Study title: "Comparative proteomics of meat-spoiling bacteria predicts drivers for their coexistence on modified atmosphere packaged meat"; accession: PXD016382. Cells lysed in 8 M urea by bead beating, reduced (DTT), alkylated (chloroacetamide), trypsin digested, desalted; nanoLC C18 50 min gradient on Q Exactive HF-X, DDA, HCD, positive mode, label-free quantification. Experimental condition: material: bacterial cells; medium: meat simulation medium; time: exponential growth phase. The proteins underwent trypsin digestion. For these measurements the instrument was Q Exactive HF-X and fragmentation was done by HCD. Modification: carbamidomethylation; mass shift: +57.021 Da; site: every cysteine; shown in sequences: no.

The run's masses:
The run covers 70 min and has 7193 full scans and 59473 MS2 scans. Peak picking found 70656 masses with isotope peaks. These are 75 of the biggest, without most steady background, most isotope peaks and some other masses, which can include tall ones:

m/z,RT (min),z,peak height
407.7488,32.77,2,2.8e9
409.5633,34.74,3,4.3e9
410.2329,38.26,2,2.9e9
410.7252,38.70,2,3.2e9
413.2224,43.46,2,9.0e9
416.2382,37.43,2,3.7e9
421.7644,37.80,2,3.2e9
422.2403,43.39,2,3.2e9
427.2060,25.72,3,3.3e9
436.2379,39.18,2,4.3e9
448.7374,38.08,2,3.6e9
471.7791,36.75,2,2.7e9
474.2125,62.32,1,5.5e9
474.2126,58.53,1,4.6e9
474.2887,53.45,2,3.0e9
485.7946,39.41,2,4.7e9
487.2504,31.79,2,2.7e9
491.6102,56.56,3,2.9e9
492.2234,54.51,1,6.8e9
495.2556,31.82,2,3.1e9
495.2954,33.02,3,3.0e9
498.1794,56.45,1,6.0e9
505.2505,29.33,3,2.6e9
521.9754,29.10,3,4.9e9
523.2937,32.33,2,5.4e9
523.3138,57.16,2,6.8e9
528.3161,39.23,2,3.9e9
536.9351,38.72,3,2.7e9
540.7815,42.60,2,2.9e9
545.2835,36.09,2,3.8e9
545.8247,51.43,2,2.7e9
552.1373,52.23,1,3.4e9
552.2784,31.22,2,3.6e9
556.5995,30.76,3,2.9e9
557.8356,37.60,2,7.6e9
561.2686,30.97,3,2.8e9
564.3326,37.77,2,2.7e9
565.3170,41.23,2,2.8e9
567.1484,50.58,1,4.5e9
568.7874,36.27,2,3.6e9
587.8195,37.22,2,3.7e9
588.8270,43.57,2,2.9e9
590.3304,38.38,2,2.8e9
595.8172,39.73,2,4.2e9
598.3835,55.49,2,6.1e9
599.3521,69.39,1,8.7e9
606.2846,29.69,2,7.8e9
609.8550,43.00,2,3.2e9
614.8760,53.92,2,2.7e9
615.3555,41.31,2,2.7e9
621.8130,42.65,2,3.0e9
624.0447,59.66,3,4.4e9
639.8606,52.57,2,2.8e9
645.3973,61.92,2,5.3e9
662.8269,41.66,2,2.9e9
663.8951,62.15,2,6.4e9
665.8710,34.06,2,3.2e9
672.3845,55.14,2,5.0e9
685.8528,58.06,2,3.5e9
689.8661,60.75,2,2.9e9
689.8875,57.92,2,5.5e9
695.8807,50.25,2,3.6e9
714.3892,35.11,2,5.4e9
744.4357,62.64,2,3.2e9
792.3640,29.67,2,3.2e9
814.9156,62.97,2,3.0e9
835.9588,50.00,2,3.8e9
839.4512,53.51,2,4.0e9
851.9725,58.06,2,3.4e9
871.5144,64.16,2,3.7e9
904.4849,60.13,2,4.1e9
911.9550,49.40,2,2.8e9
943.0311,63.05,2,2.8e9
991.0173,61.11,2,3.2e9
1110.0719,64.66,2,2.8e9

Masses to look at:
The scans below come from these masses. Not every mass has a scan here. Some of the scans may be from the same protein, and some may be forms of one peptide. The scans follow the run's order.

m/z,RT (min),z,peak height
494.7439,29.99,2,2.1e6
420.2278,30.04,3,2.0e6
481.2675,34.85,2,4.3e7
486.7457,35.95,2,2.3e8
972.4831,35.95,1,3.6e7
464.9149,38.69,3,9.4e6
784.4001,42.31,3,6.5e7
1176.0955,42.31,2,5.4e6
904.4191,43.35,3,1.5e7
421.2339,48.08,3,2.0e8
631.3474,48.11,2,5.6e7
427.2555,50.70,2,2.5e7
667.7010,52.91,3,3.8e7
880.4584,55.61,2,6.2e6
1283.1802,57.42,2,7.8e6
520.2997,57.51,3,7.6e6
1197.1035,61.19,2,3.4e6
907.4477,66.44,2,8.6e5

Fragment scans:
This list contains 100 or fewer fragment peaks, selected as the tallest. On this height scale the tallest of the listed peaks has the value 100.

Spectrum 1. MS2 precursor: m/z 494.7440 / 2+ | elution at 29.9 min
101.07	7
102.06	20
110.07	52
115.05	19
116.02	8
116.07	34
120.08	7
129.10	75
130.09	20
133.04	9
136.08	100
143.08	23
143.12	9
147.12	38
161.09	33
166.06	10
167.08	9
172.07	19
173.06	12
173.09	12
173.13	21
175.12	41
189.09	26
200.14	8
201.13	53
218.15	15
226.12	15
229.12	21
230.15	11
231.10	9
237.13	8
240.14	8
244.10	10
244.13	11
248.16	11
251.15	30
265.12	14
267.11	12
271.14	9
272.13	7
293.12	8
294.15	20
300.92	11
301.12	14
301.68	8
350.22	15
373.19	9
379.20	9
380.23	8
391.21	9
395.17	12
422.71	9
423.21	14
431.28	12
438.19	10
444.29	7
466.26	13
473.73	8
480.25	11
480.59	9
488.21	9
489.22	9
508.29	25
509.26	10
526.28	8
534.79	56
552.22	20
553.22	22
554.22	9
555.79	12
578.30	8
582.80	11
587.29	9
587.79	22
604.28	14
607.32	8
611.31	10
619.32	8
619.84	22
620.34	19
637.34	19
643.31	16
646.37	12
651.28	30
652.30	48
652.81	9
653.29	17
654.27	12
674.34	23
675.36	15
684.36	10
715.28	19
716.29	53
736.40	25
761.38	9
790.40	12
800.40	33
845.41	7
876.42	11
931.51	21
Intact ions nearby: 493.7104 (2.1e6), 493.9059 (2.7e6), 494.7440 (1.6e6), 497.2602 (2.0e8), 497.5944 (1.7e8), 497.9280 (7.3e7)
Call: STYETIM[Oxidation]K
Certainty: high
Other contenders: none found
Source protein: Glutamyl aminopeptidase (pepA, A0A5F0MEF5)
Peak identities: 102.06 -> imm(E) | 129.10 -> y1-H2O | 130.09 -> y1-NH3 | 136.08 -> imm(Y) | 147.12 -> y1 | 161.09 -> a2 | 189.09 -> b2 | 230.15 -> y2-CH4SO | 294.15 -> y2 | 444.29 -> y4-CH4SO | 508.29 -> y4 | 619.32 -> y5-H2O | 637.34 -> y5 | 736.40 -> y6-CH4SO | 800.40 -> y6

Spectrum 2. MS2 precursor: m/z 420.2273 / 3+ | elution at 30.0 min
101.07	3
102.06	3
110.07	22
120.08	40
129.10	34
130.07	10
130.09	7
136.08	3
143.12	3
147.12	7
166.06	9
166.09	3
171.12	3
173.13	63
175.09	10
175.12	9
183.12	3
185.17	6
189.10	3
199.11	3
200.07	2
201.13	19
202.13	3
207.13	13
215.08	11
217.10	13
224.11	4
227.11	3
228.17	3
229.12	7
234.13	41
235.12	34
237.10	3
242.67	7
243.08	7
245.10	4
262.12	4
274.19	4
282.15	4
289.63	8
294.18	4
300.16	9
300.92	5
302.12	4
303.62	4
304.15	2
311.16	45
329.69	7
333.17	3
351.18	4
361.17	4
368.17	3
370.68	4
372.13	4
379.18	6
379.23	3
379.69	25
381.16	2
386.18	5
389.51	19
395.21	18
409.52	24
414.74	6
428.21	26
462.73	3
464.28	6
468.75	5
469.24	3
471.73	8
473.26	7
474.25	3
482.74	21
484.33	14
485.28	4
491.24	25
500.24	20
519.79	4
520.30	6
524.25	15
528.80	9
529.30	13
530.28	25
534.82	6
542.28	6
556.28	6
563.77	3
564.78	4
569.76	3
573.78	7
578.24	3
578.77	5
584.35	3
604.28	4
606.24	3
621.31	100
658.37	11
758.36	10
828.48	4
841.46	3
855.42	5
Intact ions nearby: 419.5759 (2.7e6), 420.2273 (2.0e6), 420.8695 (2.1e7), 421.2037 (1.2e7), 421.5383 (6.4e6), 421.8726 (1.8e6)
Call: no peptide assigned

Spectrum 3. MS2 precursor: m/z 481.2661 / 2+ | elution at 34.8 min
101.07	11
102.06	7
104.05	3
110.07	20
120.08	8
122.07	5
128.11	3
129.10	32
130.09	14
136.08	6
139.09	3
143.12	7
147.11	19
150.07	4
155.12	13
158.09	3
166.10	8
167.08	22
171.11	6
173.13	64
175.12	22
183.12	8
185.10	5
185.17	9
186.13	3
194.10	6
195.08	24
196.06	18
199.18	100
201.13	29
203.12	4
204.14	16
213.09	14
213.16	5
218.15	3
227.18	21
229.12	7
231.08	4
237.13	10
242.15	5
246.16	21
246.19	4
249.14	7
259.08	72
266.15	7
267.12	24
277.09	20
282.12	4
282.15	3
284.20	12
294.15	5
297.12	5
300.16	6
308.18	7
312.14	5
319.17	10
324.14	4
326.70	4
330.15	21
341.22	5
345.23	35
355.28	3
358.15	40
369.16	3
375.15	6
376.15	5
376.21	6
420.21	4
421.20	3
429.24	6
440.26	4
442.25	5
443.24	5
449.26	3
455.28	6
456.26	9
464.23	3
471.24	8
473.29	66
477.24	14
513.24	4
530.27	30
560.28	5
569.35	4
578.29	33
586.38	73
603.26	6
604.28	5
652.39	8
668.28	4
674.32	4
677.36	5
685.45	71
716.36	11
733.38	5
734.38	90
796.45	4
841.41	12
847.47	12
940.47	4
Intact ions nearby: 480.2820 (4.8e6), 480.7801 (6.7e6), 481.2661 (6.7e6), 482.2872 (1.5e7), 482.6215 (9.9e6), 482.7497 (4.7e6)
Call: EM[Oxidation]VLQVAR
Certainty: very high
Other contenders: none found
Source protein: Glutamyl aminopeptidase (pepA, A0A5F0MEF5)
Peak identities: 101.07 -> imm(Q) | 102.06 -> a1 | 104.05 -> imm(M) | 158.09 -> y1-NH3 | 175.12 -> y1 | 213.09 -> b2-CH4SO | 246.16 -> y2 | 259.08 -> b2-H2O | 277.09 -> b2 | 341.22 -> int(VLQ) | 345.23 -> y3 | 358.15 -> b3-H2O | 455.28 -> y4-H2O | 456.26 -> y4-NH3 | 471.24 -> b4-H2O | 473.29 -> y4 | 569.35 -> y5-NH3 | 586.38 -> y5 | 685.45 -> y6

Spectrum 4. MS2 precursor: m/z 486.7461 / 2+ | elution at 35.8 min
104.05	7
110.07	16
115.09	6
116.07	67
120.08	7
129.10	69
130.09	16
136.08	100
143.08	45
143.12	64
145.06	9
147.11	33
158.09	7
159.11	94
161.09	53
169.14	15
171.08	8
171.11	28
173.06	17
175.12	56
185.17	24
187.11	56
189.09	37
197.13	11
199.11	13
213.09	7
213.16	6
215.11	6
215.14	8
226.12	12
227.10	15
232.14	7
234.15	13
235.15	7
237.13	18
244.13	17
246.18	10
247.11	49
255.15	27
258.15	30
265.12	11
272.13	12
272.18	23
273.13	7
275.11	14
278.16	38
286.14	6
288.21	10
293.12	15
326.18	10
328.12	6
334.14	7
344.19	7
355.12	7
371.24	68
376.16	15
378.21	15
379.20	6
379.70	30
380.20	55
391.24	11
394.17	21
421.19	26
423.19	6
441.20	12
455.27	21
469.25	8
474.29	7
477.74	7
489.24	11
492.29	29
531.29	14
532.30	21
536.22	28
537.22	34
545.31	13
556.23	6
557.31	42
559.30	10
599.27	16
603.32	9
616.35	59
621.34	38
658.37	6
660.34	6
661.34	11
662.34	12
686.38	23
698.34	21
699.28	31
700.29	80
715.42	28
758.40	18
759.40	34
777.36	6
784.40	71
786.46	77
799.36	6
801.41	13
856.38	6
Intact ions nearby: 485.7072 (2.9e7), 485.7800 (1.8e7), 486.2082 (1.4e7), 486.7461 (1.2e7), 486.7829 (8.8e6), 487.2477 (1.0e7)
Relative to scan 1, this peptide measures about 16.00 Da lighter. Recurring here: that scan's b2 and y1. Moved by the same mass: that scan's y2 to 278.16, y4 to 492.29, y5 to 621.34, y6 to 784.40.
Call: STYETIMK
Certainty: very high
Other contenders: none found
Source protein: Glutamyl aminopeptidase (pepA, A0A5F0MEF5)
Peak identities: 104.05 -> imm(M) | 129.10 -> y1-H2O | 130.09 -> y1-NH3 | 136.08 -> imm(Y) | 147.11 -> y1 | 161.09 -> a2 | 171.08 -> b2-H2O | 189.09 -> b2 | 278.16 -> y2 | 334.14 -> b3-H2O | 391.24 -> y3 | 477.74 -> precursor-H2O++ | 492.29 -> y4 | 603.32 -> y5-H2O | 621.34 -> y5 | 784.40 -> y6
Probable second peptide in the scan: SVAVAQELR, charge 2, m/z 486.78; its peaks: 175.12 -> y1 | 187.11 -> b2 | 258.15 -> b3 | 288.21 -> y2 | 545.31 -> y4 | 616.35 -> y5 | 715.42 -> y6 | 786.46 -> y7

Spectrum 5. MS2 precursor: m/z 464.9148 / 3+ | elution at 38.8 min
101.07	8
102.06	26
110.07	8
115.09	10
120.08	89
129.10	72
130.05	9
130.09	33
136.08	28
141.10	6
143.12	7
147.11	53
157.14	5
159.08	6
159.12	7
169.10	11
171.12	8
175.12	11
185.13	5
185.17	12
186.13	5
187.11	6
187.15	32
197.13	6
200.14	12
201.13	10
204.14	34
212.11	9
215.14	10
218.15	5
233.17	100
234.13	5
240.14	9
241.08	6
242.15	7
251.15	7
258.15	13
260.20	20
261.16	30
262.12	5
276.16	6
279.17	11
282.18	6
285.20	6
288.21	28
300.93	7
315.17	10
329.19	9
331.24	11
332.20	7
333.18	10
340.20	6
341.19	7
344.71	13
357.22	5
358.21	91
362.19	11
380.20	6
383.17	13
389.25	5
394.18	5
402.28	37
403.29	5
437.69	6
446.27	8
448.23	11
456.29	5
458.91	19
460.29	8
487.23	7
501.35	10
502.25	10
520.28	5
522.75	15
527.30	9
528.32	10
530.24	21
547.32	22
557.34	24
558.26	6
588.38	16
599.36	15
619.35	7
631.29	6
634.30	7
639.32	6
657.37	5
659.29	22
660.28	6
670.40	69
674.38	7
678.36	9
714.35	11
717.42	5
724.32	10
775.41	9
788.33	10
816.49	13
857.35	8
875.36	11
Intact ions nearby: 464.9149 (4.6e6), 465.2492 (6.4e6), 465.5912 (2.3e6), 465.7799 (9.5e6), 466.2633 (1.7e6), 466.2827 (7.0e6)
Call: QDRFEESVAAIK
Certainty: very high
Other contenders: none found
Source protein: Tetratricopeptide repeat protein (CKN69_10445, A0A5F0MC66)
Peak identities: 101.07 -> a1 | 102.06 -> imm(E) | 120.08 -> imm(F) | 129.10 -> y1-H2O | 130.09 -> y1-NH3 | 147.11 -> y1 | 240.14 -> int(SVA-H2O) | 242.15 -> int(VAA) | 258.15 -> int(SVA) | 260.20 -> y2 | 329.19 -> int(SVAA) | 331.24 -> y3 | 383.17 -> b3-NH3 | 394.18 -> b6-H2O++ | 402.28 -> y4 | 437.69 -> b7-H2O++ | 458.91 -> precursor-H2O+++ | 487.23 -> b8-H2O++ | 501.35 -> y5 | 522.75 -> b9-H2O++ | 530.24 -> b4-NH3 | 588.38 -> y6 | 659.29 -> b5-NH3 | 717.42 -> y7 | 788.33 -> b6-NH3 | 875.36 -> b7-NH3
Probable second peptide in the scan: VEKVYPMTLEGK, charge 3, m/z 465.26; its peaks: 204.14 -> y2 | 333.18 -> y3 | 357.22 -> b3 | 456.29 -> b4 | 547.32 -> y5 | 678.36 -> y6 | 775.41 -> y7

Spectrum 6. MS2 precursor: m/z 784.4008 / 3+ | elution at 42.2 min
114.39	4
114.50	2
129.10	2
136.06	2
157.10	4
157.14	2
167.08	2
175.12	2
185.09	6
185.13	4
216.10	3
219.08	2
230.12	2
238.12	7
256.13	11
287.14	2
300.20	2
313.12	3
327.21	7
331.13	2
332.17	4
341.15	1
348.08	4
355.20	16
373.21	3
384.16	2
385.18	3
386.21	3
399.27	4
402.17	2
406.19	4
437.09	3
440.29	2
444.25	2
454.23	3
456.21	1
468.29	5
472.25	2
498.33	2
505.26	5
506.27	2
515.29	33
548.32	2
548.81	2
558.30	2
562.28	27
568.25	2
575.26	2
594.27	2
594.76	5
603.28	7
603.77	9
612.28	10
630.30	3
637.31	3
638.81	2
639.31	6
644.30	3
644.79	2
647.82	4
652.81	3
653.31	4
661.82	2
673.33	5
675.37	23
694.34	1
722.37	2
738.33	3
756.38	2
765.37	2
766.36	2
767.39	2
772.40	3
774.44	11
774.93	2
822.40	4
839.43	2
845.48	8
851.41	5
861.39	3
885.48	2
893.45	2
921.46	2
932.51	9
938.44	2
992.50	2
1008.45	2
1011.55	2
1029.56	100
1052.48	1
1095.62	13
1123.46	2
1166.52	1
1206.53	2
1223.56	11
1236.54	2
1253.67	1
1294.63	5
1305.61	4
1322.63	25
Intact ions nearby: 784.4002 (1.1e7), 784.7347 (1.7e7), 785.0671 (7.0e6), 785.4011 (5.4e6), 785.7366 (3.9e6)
Call: GGTDAGAAHISNNGVPSAVIGVCAR
Certainty: very high
Other contenders: none found
Source protein: Glutamyl aminopeptidase (pepA, A0A5F0MEF5)
Peak identities: 129.10 -> int(GV-CO) | 157.10 -> int(GV) | 167.08 -> int(PS-H2O) | 175.12 -> y1 | 185.09 -> int(PS) | 216.10 -> b3 | 238.12 -> int(PSA-H2O) | 256.13 -> int(PSA) | 313.12 -> b4-H2O | 331.13 -> b4 | 355.20 -> int(VPSA) | 384.16 -> b5-H2O | 402.17 -> b5 | 406.19 -> y3 | 468.29 -> int(PSAVI) | 505.26 -> y4 | 515.29 -> y10++ | 562.28 -> y5 | 575.26 -> b13-NH3++ | 603.28 -> b14-H2O++ | 603.77 -> b14-NH3++ | 612.28 -> b14++ | 652.81 -> b15-H2O++ | 653.31 -> b15-H2O++ isotope | 661.82 -> b15++ | 675.37 -> y6 | 738.33 -> b9 | 774.44 -> y7 | 845.48 -> y8 | 851.41 -> b10 | 932.51 -> y9 | 1011.55 -> y10-H2O | 1029.56 -> y10 | 1052.48 -> b12 | 1206.53 -> b14-NH3 | 1223.56 -> b14 | 1294.63 -> a15 | 1305.61 -> b15-NH3 | 1322.63 -> b15

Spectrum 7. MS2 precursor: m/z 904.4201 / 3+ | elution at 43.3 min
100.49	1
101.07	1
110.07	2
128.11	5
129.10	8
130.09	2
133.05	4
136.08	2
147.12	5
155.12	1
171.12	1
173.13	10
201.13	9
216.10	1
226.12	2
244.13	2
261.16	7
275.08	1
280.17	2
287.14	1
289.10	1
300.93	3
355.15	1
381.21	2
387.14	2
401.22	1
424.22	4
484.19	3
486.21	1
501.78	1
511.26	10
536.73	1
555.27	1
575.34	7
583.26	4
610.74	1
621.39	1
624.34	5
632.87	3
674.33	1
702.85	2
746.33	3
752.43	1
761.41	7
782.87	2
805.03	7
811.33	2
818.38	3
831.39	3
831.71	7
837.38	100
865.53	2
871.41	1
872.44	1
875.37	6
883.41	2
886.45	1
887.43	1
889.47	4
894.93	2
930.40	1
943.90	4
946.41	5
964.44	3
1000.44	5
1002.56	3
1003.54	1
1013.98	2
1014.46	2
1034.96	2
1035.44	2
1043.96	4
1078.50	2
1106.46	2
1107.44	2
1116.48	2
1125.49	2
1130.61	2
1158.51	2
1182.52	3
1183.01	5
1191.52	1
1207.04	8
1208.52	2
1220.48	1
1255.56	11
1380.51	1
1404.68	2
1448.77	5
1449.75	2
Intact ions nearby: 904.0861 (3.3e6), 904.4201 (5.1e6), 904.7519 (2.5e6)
Call: unidentified

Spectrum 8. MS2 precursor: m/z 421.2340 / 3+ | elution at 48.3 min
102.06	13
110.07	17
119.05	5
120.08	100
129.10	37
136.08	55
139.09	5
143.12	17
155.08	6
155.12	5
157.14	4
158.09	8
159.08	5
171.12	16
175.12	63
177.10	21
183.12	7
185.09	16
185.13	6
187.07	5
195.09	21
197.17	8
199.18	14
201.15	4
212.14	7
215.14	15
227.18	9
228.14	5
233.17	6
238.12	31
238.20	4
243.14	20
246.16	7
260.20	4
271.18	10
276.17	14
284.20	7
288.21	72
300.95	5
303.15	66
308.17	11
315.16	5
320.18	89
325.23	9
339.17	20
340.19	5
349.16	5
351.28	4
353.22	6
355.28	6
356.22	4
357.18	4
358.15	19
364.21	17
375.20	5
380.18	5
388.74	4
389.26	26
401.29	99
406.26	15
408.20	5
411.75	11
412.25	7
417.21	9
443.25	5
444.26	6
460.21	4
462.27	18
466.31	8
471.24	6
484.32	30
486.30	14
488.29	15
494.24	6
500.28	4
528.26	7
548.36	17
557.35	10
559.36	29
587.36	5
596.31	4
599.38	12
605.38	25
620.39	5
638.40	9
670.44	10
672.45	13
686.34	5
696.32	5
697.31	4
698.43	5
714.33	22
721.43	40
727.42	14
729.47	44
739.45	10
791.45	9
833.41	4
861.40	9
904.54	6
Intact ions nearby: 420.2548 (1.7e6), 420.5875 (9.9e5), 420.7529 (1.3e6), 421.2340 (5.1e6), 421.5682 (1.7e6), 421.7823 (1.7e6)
Call: YGHLGEGFLLR
Certainty: very high
Other contenders: none found
Source protein: Glutamyl aminopeptidase (pepA, A0A5F0MEF5)
Peak identities: 102.06 -> imm(E) | 110.07 -> imm(H) | 120.08 -> imm(F) | 136.08 -> imm(Y) | 158.09 -> y1-NH3 | 175.12 -> y1 | 201.15 -> y3++ | 271.18 -> y2-NH3 | 288.21 -> y2 | 357.18 -> int(LGEG) | 358.15 -> b3 | 401.29 -> y3 | 443.25 -> a4 | 444.26 -> y8-NH3++ | 471.24 -> b4 | 528.26 -> b5 | 548.36 -> y4 | 605.38 -> y5 | 686.34 -> a7 | 696.32 -> b7-H2O | 714.33 -> b7 | 791.45 -> y7 | 833.41 -> a8 | 861.40 -> b8 | 904.54 -> y8
Probable second peptide in the scan: IGLAVTLR, charge 2, m/z 421.78; its peaks: 171.12 -> b2 | 284.20 -> b3 | 389.26 -> y3 | 559.36 -> y5 | 672.45 -> y6 | 729.47 -> y7

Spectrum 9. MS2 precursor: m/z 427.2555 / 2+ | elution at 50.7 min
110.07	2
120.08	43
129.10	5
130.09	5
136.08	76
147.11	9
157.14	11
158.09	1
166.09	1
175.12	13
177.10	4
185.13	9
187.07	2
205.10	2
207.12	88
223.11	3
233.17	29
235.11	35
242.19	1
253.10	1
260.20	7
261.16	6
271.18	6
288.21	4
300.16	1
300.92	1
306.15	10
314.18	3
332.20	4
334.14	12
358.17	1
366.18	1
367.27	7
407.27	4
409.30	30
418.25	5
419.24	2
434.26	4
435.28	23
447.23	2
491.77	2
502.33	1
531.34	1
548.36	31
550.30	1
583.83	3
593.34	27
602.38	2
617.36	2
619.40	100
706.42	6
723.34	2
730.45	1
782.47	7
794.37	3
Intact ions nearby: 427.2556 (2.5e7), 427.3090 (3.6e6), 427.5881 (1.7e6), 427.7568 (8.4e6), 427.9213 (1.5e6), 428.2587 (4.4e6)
Call: AYALFLR
Certainty: very high
Other contenders: none found
Source protein: Tetratricopeptide repeat protein (CKN69_10445, A0A5F0MC66)
Peak identities: 120.08 -> imm(F) | 136.08 -> imm(Y) | 157.14 -> int(AL-CO) | 158.09 -> y1-NH3 | 175.12 -> y1 | 185.13 -> int(AL) | 207.12 -> a2 | 235.11 -> b2 | 271.18 -> y2-NH3 | 288.21 -> y2 | 306.15 -> b3 | 332.20 -> int(ALF) | 418.25 -> precursor-H2O++ | 419.24 -> b4 | 435.28 -> y3 | 531.34 -> y4-NH3 | 548.36 -> y4 | 602.38 -> y5-NH3 | 619.40 -> y5 | 782.47 -> y6
Probable second peptide in the scan: FIGEFLK, charge 2, m/z 427.25; its peaks: 147.11 -> y1 | 260.20 -> y2 | 261.16 -> b2 | 407.27 -> y3 | 447.23 -> b4 | 593.34 -> y5 | 706.42 -> y6

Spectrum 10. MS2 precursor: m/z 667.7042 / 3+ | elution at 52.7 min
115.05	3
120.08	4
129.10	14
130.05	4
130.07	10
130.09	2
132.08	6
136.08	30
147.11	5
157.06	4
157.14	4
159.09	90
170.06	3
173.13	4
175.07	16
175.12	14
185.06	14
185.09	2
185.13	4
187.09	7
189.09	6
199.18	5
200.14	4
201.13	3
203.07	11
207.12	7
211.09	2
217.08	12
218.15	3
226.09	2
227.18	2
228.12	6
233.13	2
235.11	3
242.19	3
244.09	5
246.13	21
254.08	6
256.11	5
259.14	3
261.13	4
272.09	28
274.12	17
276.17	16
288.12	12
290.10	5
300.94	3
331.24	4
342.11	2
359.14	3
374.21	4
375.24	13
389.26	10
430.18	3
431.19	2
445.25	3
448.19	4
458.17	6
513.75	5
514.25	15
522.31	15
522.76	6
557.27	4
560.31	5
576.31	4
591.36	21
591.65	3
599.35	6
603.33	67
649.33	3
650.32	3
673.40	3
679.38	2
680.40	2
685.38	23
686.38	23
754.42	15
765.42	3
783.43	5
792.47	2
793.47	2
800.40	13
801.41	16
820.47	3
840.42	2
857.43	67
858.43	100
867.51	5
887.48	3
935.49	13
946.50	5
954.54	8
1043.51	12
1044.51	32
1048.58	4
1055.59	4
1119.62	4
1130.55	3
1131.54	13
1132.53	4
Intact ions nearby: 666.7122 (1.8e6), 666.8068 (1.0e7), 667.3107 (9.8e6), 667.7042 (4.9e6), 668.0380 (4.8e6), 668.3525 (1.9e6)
Call: LKELDPSYTSLYPYLAK
Certainty: high
Other contenders: none found
Source protein: Tetratricopeptide repeat protein (CKN69_10445, A0A5F0MC66)
Peak identities: 129.10 -> y1-H2O | 130.09 -> y1-NH3 | 136.08 -> imm(Y) | 147.11 -> y1 | 200.14 -> y2-H2O | 201.13 -> y2-NH3 | 218.15 -> y2 | 242.19 -> b2 | 331.24 -> y3 | 591.36 -> y5 | 599.35 -> b5 | 754.42 -> y6 | 765.42 -> b7-H2O | 783.43 -> b7 | 867.51 -> y7 | 935.49 -> y16-H2O++ | 946.50 -> b8 | 954.54 -> y8 | 1055.59 -> y9
Probable second peptide in the scan: DSSWGDYFVTR, charge 2, m/z 666.81; its peaks: 175.12 -> y1 | 203.07 -> b2 | 276.17 -> y2 | 290.10 -> b3 | 375.24 -> y3 | 522.31 -> y4 | 685.38 -> y5 | 800.40 -> y6 | 857.43 -> y7 | 1043.51 -> y8 | 1130.55 -> y9

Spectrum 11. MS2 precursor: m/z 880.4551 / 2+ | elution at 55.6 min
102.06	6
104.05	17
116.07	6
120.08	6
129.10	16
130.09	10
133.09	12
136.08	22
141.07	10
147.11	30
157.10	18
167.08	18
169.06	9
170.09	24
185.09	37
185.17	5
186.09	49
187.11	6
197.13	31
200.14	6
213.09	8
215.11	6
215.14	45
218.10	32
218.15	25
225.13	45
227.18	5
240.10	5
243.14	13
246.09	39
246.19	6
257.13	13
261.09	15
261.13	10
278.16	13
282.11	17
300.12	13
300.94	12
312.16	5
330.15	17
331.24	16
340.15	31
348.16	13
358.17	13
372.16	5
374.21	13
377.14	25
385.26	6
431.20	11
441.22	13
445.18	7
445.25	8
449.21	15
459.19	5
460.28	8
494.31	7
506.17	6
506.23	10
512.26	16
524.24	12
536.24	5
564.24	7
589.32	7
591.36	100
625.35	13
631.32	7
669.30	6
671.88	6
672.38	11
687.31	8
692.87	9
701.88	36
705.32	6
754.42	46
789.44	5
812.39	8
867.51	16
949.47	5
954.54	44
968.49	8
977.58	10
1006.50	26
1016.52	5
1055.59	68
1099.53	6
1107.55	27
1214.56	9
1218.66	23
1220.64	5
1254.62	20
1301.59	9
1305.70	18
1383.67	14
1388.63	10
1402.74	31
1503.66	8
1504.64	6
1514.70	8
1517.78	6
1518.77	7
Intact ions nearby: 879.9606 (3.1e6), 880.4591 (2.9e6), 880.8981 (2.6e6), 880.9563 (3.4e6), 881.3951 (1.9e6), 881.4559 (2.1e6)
Against scan 10, the neutral mass is about 241.20 Da lighter. Recurring here: that scan's y1, y2, y3, y5, y6, y7, y8 and y9. Shifted by that mass: that scan's b8 to 705.32 (b6 here).
Call: ELDPSYTSLYPYLAK
Certainty: very high
Other contenders: none found
Source protein: Tetratricopeptide repeat protein (CKN69_10445, A0A5F0MC66)
Peak identities: 102.06 -> a1 | 129.10 -> y1-H2O | 130.09 -> y1-NH3 | 136.08 -> imm(Y) | 147.11 -> y1 | 157.10 -> int(PS-CO) | 167.08 -> int(PS-H2O) | 185.09 -> int(PS) | 200.14 -> y2-H2O | 213.09 -> int(DP) | 215.14 -> a2 | 218.15 -> y2 | 225.13 -> b2-H2O | 243.14 -> b2 | 261.13 -> int(YP) | 282.11 -> int(DPS-H2O) | 300.12 -> int(DPS) | 330.15 -> int(PSY-H2O) | 331.24 -> y3 | 340.15 -> b3-H2O | 348.16 -> int(PSY) | 358.17 -> b3 | 374.21 -> int(LYP) | 445.25 -> int(PYLA) | 449.21 -> int(PSYT) | 494.31 -> y4 | 524.24 -> b5-H2O | 536.24 -> int(PSYTS) | 591.36 -> y5 | 687.31 -> b6-H2O | 692.87 -> y12-H2O++ | 701.88 -> y12++ | 705.32 -> b6 | 754.42 -> y6 | 867.51 -> y7 | 954.54 -> y8 | 1055.59 -> y9 | 1218.66 -> y10 | 1305.70 -> y11 | 1402.74 -> y12 | 1517.78 -> y13 | 1518.77 -> y13 isotope

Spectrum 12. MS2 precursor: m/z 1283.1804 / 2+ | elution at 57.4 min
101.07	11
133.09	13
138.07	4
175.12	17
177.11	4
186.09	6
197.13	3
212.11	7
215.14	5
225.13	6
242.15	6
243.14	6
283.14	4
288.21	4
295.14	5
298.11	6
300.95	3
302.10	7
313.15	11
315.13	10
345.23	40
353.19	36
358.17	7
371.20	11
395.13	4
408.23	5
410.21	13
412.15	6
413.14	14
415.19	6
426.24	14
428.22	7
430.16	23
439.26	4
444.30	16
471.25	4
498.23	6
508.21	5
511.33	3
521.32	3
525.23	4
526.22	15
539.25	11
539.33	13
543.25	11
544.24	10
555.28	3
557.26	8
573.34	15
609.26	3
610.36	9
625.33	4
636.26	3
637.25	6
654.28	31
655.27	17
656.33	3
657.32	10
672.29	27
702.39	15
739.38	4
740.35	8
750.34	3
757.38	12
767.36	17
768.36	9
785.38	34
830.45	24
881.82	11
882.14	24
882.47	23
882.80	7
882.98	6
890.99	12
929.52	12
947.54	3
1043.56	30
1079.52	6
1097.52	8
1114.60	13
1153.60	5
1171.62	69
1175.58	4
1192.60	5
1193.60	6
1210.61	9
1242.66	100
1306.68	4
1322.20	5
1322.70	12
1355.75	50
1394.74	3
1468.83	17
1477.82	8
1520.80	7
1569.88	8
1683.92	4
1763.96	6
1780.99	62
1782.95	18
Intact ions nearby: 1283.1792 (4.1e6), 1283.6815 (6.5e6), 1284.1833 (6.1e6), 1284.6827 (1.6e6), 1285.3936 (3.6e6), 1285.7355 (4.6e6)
Call: ELQGEDLPNTLIAGANVQEEVGLR
Certainty: very high
Other contenders: none found
Source protein: Glutamyl aminopeptidase (pepA, A0A5F0MEF5)
Peak identities: 101.07 -> imm(Q) | 175.12 -> y1 | 186.09 -> int(QG) | 212.11 -> int(PN) | 215.14 -> a2 | 225.13 -> b2-H2O | 242.15 -> int(LQ) | 243.14 -> b2 | 288.21 -> y2 | 295.14 -> int(PNT-H2O) | 302.10 -> int(GED) | 313.15 -> int(PNT) | 315.13 -> int(QGE) | 345.23 -> y3 | 353.19 -> b3-H2O | 358.17 -> int(EDL) | 371.20 -> b3 | 410.21 -> b4-H2O | 415.19 -> int(GEDL) | 426.24 -> int(LPNT) | 428.22 -> b4 | 430.16 -> int(QGED) | 444.30 -> y4 | 539.25 -> b5-H2O | 539.33 -> int(PNTLI) | 557.26 -> b5 | 573.34 -> y5 | 610.36 -> int(PNTLIA) | 654.28 -> b6-H2O | 672.29 -> b6 | 702.39 -> y6 | 757.38 -> a7 | 767.36 -> b7-H2O | 768.36 -> b7-NH3 | 785.38 -> b7 | 830.45 -> y7 | 890.99 -> y17++ | 929.52 -> y8 | 947.54 -> y18++ | 1043.56 -> y9 | 1079.52 -> b10-H2O | 1097.52 -> b10 | 1114.60 -> y10 | 1153.60 -> y11-H2O | 1171.62 -> y11 | 1192.60 -> b11-H2O | 1193.60 -> b11-H2O isotope | 1210.61 -> b11 | 1242.66 -> y12 | 1306.68 -> b12-NH3 | 1355.75 -> y13 | 1394.74 -> b13 | 1468.83 -> y14 | 1569.88 -> y15 | 1683.92 -> y16 | 1763.96 -> y17-NH3 | 1780.99 -> y17

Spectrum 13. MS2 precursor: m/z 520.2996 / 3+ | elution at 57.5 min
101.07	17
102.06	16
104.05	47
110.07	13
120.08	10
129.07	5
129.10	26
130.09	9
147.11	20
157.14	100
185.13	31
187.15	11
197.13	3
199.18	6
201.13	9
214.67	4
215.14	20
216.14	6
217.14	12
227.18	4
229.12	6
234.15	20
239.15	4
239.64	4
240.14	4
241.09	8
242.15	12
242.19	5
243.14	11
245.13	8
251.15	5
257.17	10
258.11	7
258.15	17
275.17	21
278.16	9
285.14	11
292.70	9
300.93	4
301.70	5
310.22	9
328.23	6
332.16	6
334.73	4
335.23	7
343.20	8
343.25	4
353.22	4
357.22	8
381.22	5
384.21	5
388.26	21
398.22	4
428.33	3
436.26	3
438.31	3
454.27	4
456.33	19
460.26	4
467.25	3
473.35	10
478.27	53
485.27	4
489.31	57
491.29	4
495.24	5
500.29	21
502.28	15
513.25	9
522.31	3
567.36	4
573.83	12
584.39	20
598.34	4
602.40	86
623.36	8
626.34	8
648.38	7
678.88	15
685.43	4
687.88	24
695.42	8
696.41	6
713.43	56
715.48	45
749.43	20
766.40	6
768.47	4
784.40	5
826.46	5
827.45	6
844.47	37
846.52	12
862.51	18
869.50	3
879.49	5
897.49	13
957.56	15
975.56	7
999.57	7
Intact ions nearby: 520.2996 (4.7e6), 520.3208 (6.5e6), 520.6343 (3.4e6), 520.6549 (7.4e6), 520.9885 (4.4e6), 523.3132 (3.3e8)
Call: ALEVFHLTGIPFSK
Certainty: very high
Other contenders: none found
Source protein: tRNA dimethylallyltransferase (miaA, A0AAW8RB22)
Peak identities: 102.06 -> imm(E) | 110.07 -> imm(H) | 120.08 -> imm(F) | 129.10 -> y1-H2O | 130.09 -> y1-NH3 | 147.11 -> y1 | 157.14 -> a2 | 185.13 -> b2 | 216.14 -> y2-H2O | 234.15 -> y2 | 239.64 -> y4++ | 332.16 -> int(PFS) | 381.22 -> y3 | 384.21 -> int(VFH) | 398.22 -> int(FHL) | 460.26 -> y4-H2O | 478.27 -> y4 | 491.29 -> y9-H2O++ | 500.29 -> y9++ | 513.25 -> int(EVFH) | 573.83 -> y10++ | 623.36 -> y11++ | 648.38 -> y6 | 678.88 -> y12-H2O++ | 687.88 -> y12++ | 749.43 -> y7 | 862.51 -> y8 | 999.57 -> y9
Probable second peptide in the scan: KLTIQEMILTLQK, charge 3, m/z 520.32; its peaks: 242.19 -> b2 | 275.17 -> y2 | 388.26 -> y3 | 489.31 -> y4 | 584.39 -> b5 | 602.40 -> y5 | 713.43 -> b6 | 715.48 -> y6 | 844.47 -> b7 | 846.52 -> y7 | 957.56 -> b8 | 975.56 -> y8

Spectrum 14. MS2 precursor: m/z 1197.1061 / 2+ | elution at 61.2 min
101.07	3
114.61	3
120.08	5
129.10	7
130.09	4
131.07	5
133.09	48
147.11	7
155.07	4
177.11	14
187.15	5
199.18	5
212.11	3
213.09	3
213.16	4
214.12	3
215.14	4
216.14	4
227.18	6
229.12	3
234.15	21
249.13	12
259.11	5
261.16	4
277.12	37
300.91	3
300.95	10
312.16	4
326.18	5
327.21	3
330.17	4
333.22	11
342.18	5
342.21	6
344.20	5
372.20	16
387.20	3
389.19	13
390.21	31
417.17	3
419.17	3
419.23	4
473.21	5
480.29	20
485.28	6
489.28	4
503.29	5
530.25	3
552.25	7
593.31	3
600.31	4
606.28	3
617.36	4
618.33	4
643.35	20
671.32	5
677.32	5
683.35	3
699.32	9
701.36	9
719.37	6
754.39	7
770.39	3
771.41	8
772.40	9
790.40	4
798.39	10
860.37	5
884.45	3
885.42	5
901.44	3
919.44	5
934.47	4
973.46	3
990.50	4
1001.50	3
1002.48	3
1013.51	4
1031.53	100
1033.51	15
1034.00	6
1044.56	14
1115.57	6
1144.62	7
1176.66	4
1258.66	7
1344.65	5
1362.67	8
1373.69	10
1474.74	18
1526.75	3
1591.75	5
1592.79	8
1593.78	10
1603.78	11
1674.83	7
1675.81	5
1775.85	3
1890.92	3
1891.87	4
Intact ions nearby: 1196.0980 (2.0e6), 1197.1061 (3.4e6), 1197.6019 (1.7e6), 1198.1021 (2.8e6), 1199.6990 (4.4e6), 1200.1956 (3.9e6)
Call: EFLLDTAETN[Deamidated]NIPYQYFVSK
Certainty: high
Other contenders: none found
Source protein: Glutamyl aminopeptidase (pepA, A0A5F0MEF5)
Peak identities: 101.07 -> imm(Q) | 120.08 -> imm(F) | 129.10 -> y1-H2O | 130.09 -> y1-NH3 | 147.11 -> y1 | 199.18 -> int(LL-CO) | 216.14 -> y2-H2O | 227.18 -> int(LL) | 229.12 -> int(LD) | 234.15 -> y2 | 249.13 -> a2 | 259.11 -> b2-H2O | 261.16 -> int(FL) | 277.12 -> b2 | 312.16 -> int(LDT-H2O) | 330.17 -> int(LDT) | 333.22 -> y3 | 342.21 -> int(LLD) | 372.20 -> b3-H2O | 389.19 -> int(PYQ) | 390.21 -> b3 | 417.17 -> int(DTAE) | 480.29 -> y4 | 485.28 -> b4-H2O | 489.28 -> int(FLLD) | 503.29 -> b4 | 552.25 -> int(PYQY) | 600.31 -> b5-H2O | 643.35 -> y5 | 699.32 -> int(PYQYF) | 701.36 -> b6-H2O | 719.37 -> b6 | 754.39 -> y6-NH3 | 771.41 -> y6 | 772.40 -> b7-H2O | 790.40 -> b7 | 798.39 -> int(PYQYFV) | 901.44 -> b8-H2O | 919.44 -> b8 | 934.47 -> y7 | 1002.48 -> y17++ | 1031.53 -> y8 | 1144.62 -> y9 | 1258.66 -> y10 | 1344.65 -> b12-H2O | 1362.67 -> b12 | 1373.69 -> y11 | 1474.74 -> y12 | 1603.78 -> y13 | 1674.83 -> y14 | 1775.85 -> y15 | 1890.92 -> y16

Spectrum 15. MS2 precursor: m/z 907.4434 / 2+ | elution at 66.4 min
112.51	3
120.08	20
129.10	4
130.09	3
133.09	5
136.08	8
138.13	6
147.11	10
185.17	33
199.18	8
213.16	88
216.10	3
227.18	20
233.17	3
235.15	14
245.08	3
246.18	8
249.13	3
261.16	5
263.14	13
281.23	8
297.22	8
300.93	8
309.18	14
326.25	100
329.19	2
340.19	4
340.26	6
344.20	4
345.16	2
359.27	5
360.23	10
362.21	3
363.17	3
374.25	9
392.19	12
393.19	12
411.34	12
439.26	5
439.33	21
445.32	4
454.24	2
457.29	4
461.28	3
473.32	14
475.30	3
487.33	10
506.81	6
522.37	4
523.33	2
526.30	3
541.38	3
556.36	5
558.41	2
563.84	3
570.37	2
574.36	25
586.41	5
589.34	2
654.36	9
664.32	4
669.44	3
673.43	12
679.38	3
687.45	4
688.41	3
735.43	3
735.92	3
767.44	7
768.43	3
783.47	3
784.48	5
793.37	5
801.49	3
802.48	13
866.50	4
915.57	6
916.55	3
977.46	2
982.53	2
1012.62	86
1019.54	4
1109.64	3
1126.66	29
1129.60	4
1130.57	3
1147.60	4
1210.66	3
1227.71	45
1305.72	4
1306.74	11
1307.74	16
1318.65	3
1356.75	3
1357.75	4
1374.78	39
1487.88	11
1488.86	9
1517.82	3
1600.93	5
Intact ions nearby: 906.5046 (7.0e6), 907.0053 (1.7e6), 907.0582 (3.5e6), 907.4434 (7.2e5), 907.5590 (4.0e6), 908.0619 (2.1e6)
Call: EDFFQQLLEATSEEK
Certainty: high
Other contenders: none found
Source protein: PucR family transcriptional regulator (CKN69_09965, A0A2R8A082)
Peak identities: 120.08 -> imm(F) | 129.10 -> y1-H2O | 130.09 -> y1-NH3 | 147.11 -> y1 | 245.08 -> b2 | 664.32 -> y6 | 793.37 -> y7 | 1019.54 -> y9 | 1129.60 -> y10-H2O | 1130.57 -> y10-NH3 | 1147.60 -> y10
Probable second peptide in the scan: VILLFTNPIEVSQIVK, charge 2, m/z 907.06; its peaks: 213.16 -> b2 | 246.18 -> y2 | 326.25 -> b3 | 359.27 -> y3 | 439.33 -> b4 | 487.33 -> y4 | 574.36 -> y5 | 586.41 -> b5 | 673.43 -> y6 | 687.45 -> b6 | 802.48 -> y7 | 915.57 -> y8 | 1012.62 -> y9 | 1126.66 -> y10 | 1227.71 -> y11 | 1374.78 -> y12

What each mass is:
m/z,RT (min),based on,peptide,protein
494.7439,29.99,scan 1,STYETIM[Oxidation]K,pepA
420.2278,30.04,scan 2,no label,-
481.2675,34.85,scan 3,EM[Oxidation]VLQVAR,pepA
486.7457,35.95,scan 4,STYETIMK,pepA
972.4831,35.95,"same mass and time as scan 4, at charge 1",STYETIMK,pepA
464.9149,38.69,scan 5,QDRFEESVAAIK,Tetratricopeptide repeat protein (A0A5F0MC66)
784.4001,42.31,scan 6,GGTDAGAAHISNNGVPSAVIGVCAR,pepA
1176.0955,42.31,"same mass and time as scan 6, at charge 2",GGTDAGAAHISNNGVPSAVIGVCAR,pepA
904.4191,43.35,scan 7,no label,-
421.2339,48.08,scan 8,YGHLGEGFLLR,pepA
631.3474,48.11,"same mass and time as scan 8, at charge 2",YGHLGEGFLLR,pepA
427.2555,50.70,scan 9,AYALFLR,Tetratricopeptide repeat protein (A0A5F0MC66)
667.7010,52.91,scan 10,LKELDPSYTSLYPYLAK,Tetratricopeptide repeat protein (A0A5F0MC66)
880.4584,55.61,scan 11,ELDPSYTSLYPYLAK,Tetratricopeptide repeat protein (A0A5F0MC66)
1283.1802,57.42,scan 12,ELQGEDLPNTLIAGANVQEEVGLR,pepA
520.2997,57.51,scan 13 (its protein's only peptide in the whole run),ALEVFHLTGIPFSK,miaA (rests on one peptide)
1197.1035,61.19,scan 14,EFLLDTAETN[Deamidated]NIPYQYFVSK,pepA
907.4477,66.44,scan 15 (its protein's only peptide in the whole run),EDFFQQLLEATSEEK,PucR family transcriptional regulator (A0A2R8A082) (rests on one peptide)

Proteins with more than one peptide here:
- Scans 1, 3, 4, 6, 8, 12 and 14: 6 peptides of Glutamyl aminopeptidase (pepA, A0A5F0MEF5). These scans cover residues 196-219, 251-261, 275-319, 338-345 and 350-357 of its 359 residues.
- Scans 5, 9, 10 and 11: 4 peptides of Tetratricopeptide repeat protein (CKN69_10445, A0A5F0MC66). These scans cover residues 230-246, 319-330 and 379-385 of its 421 residues.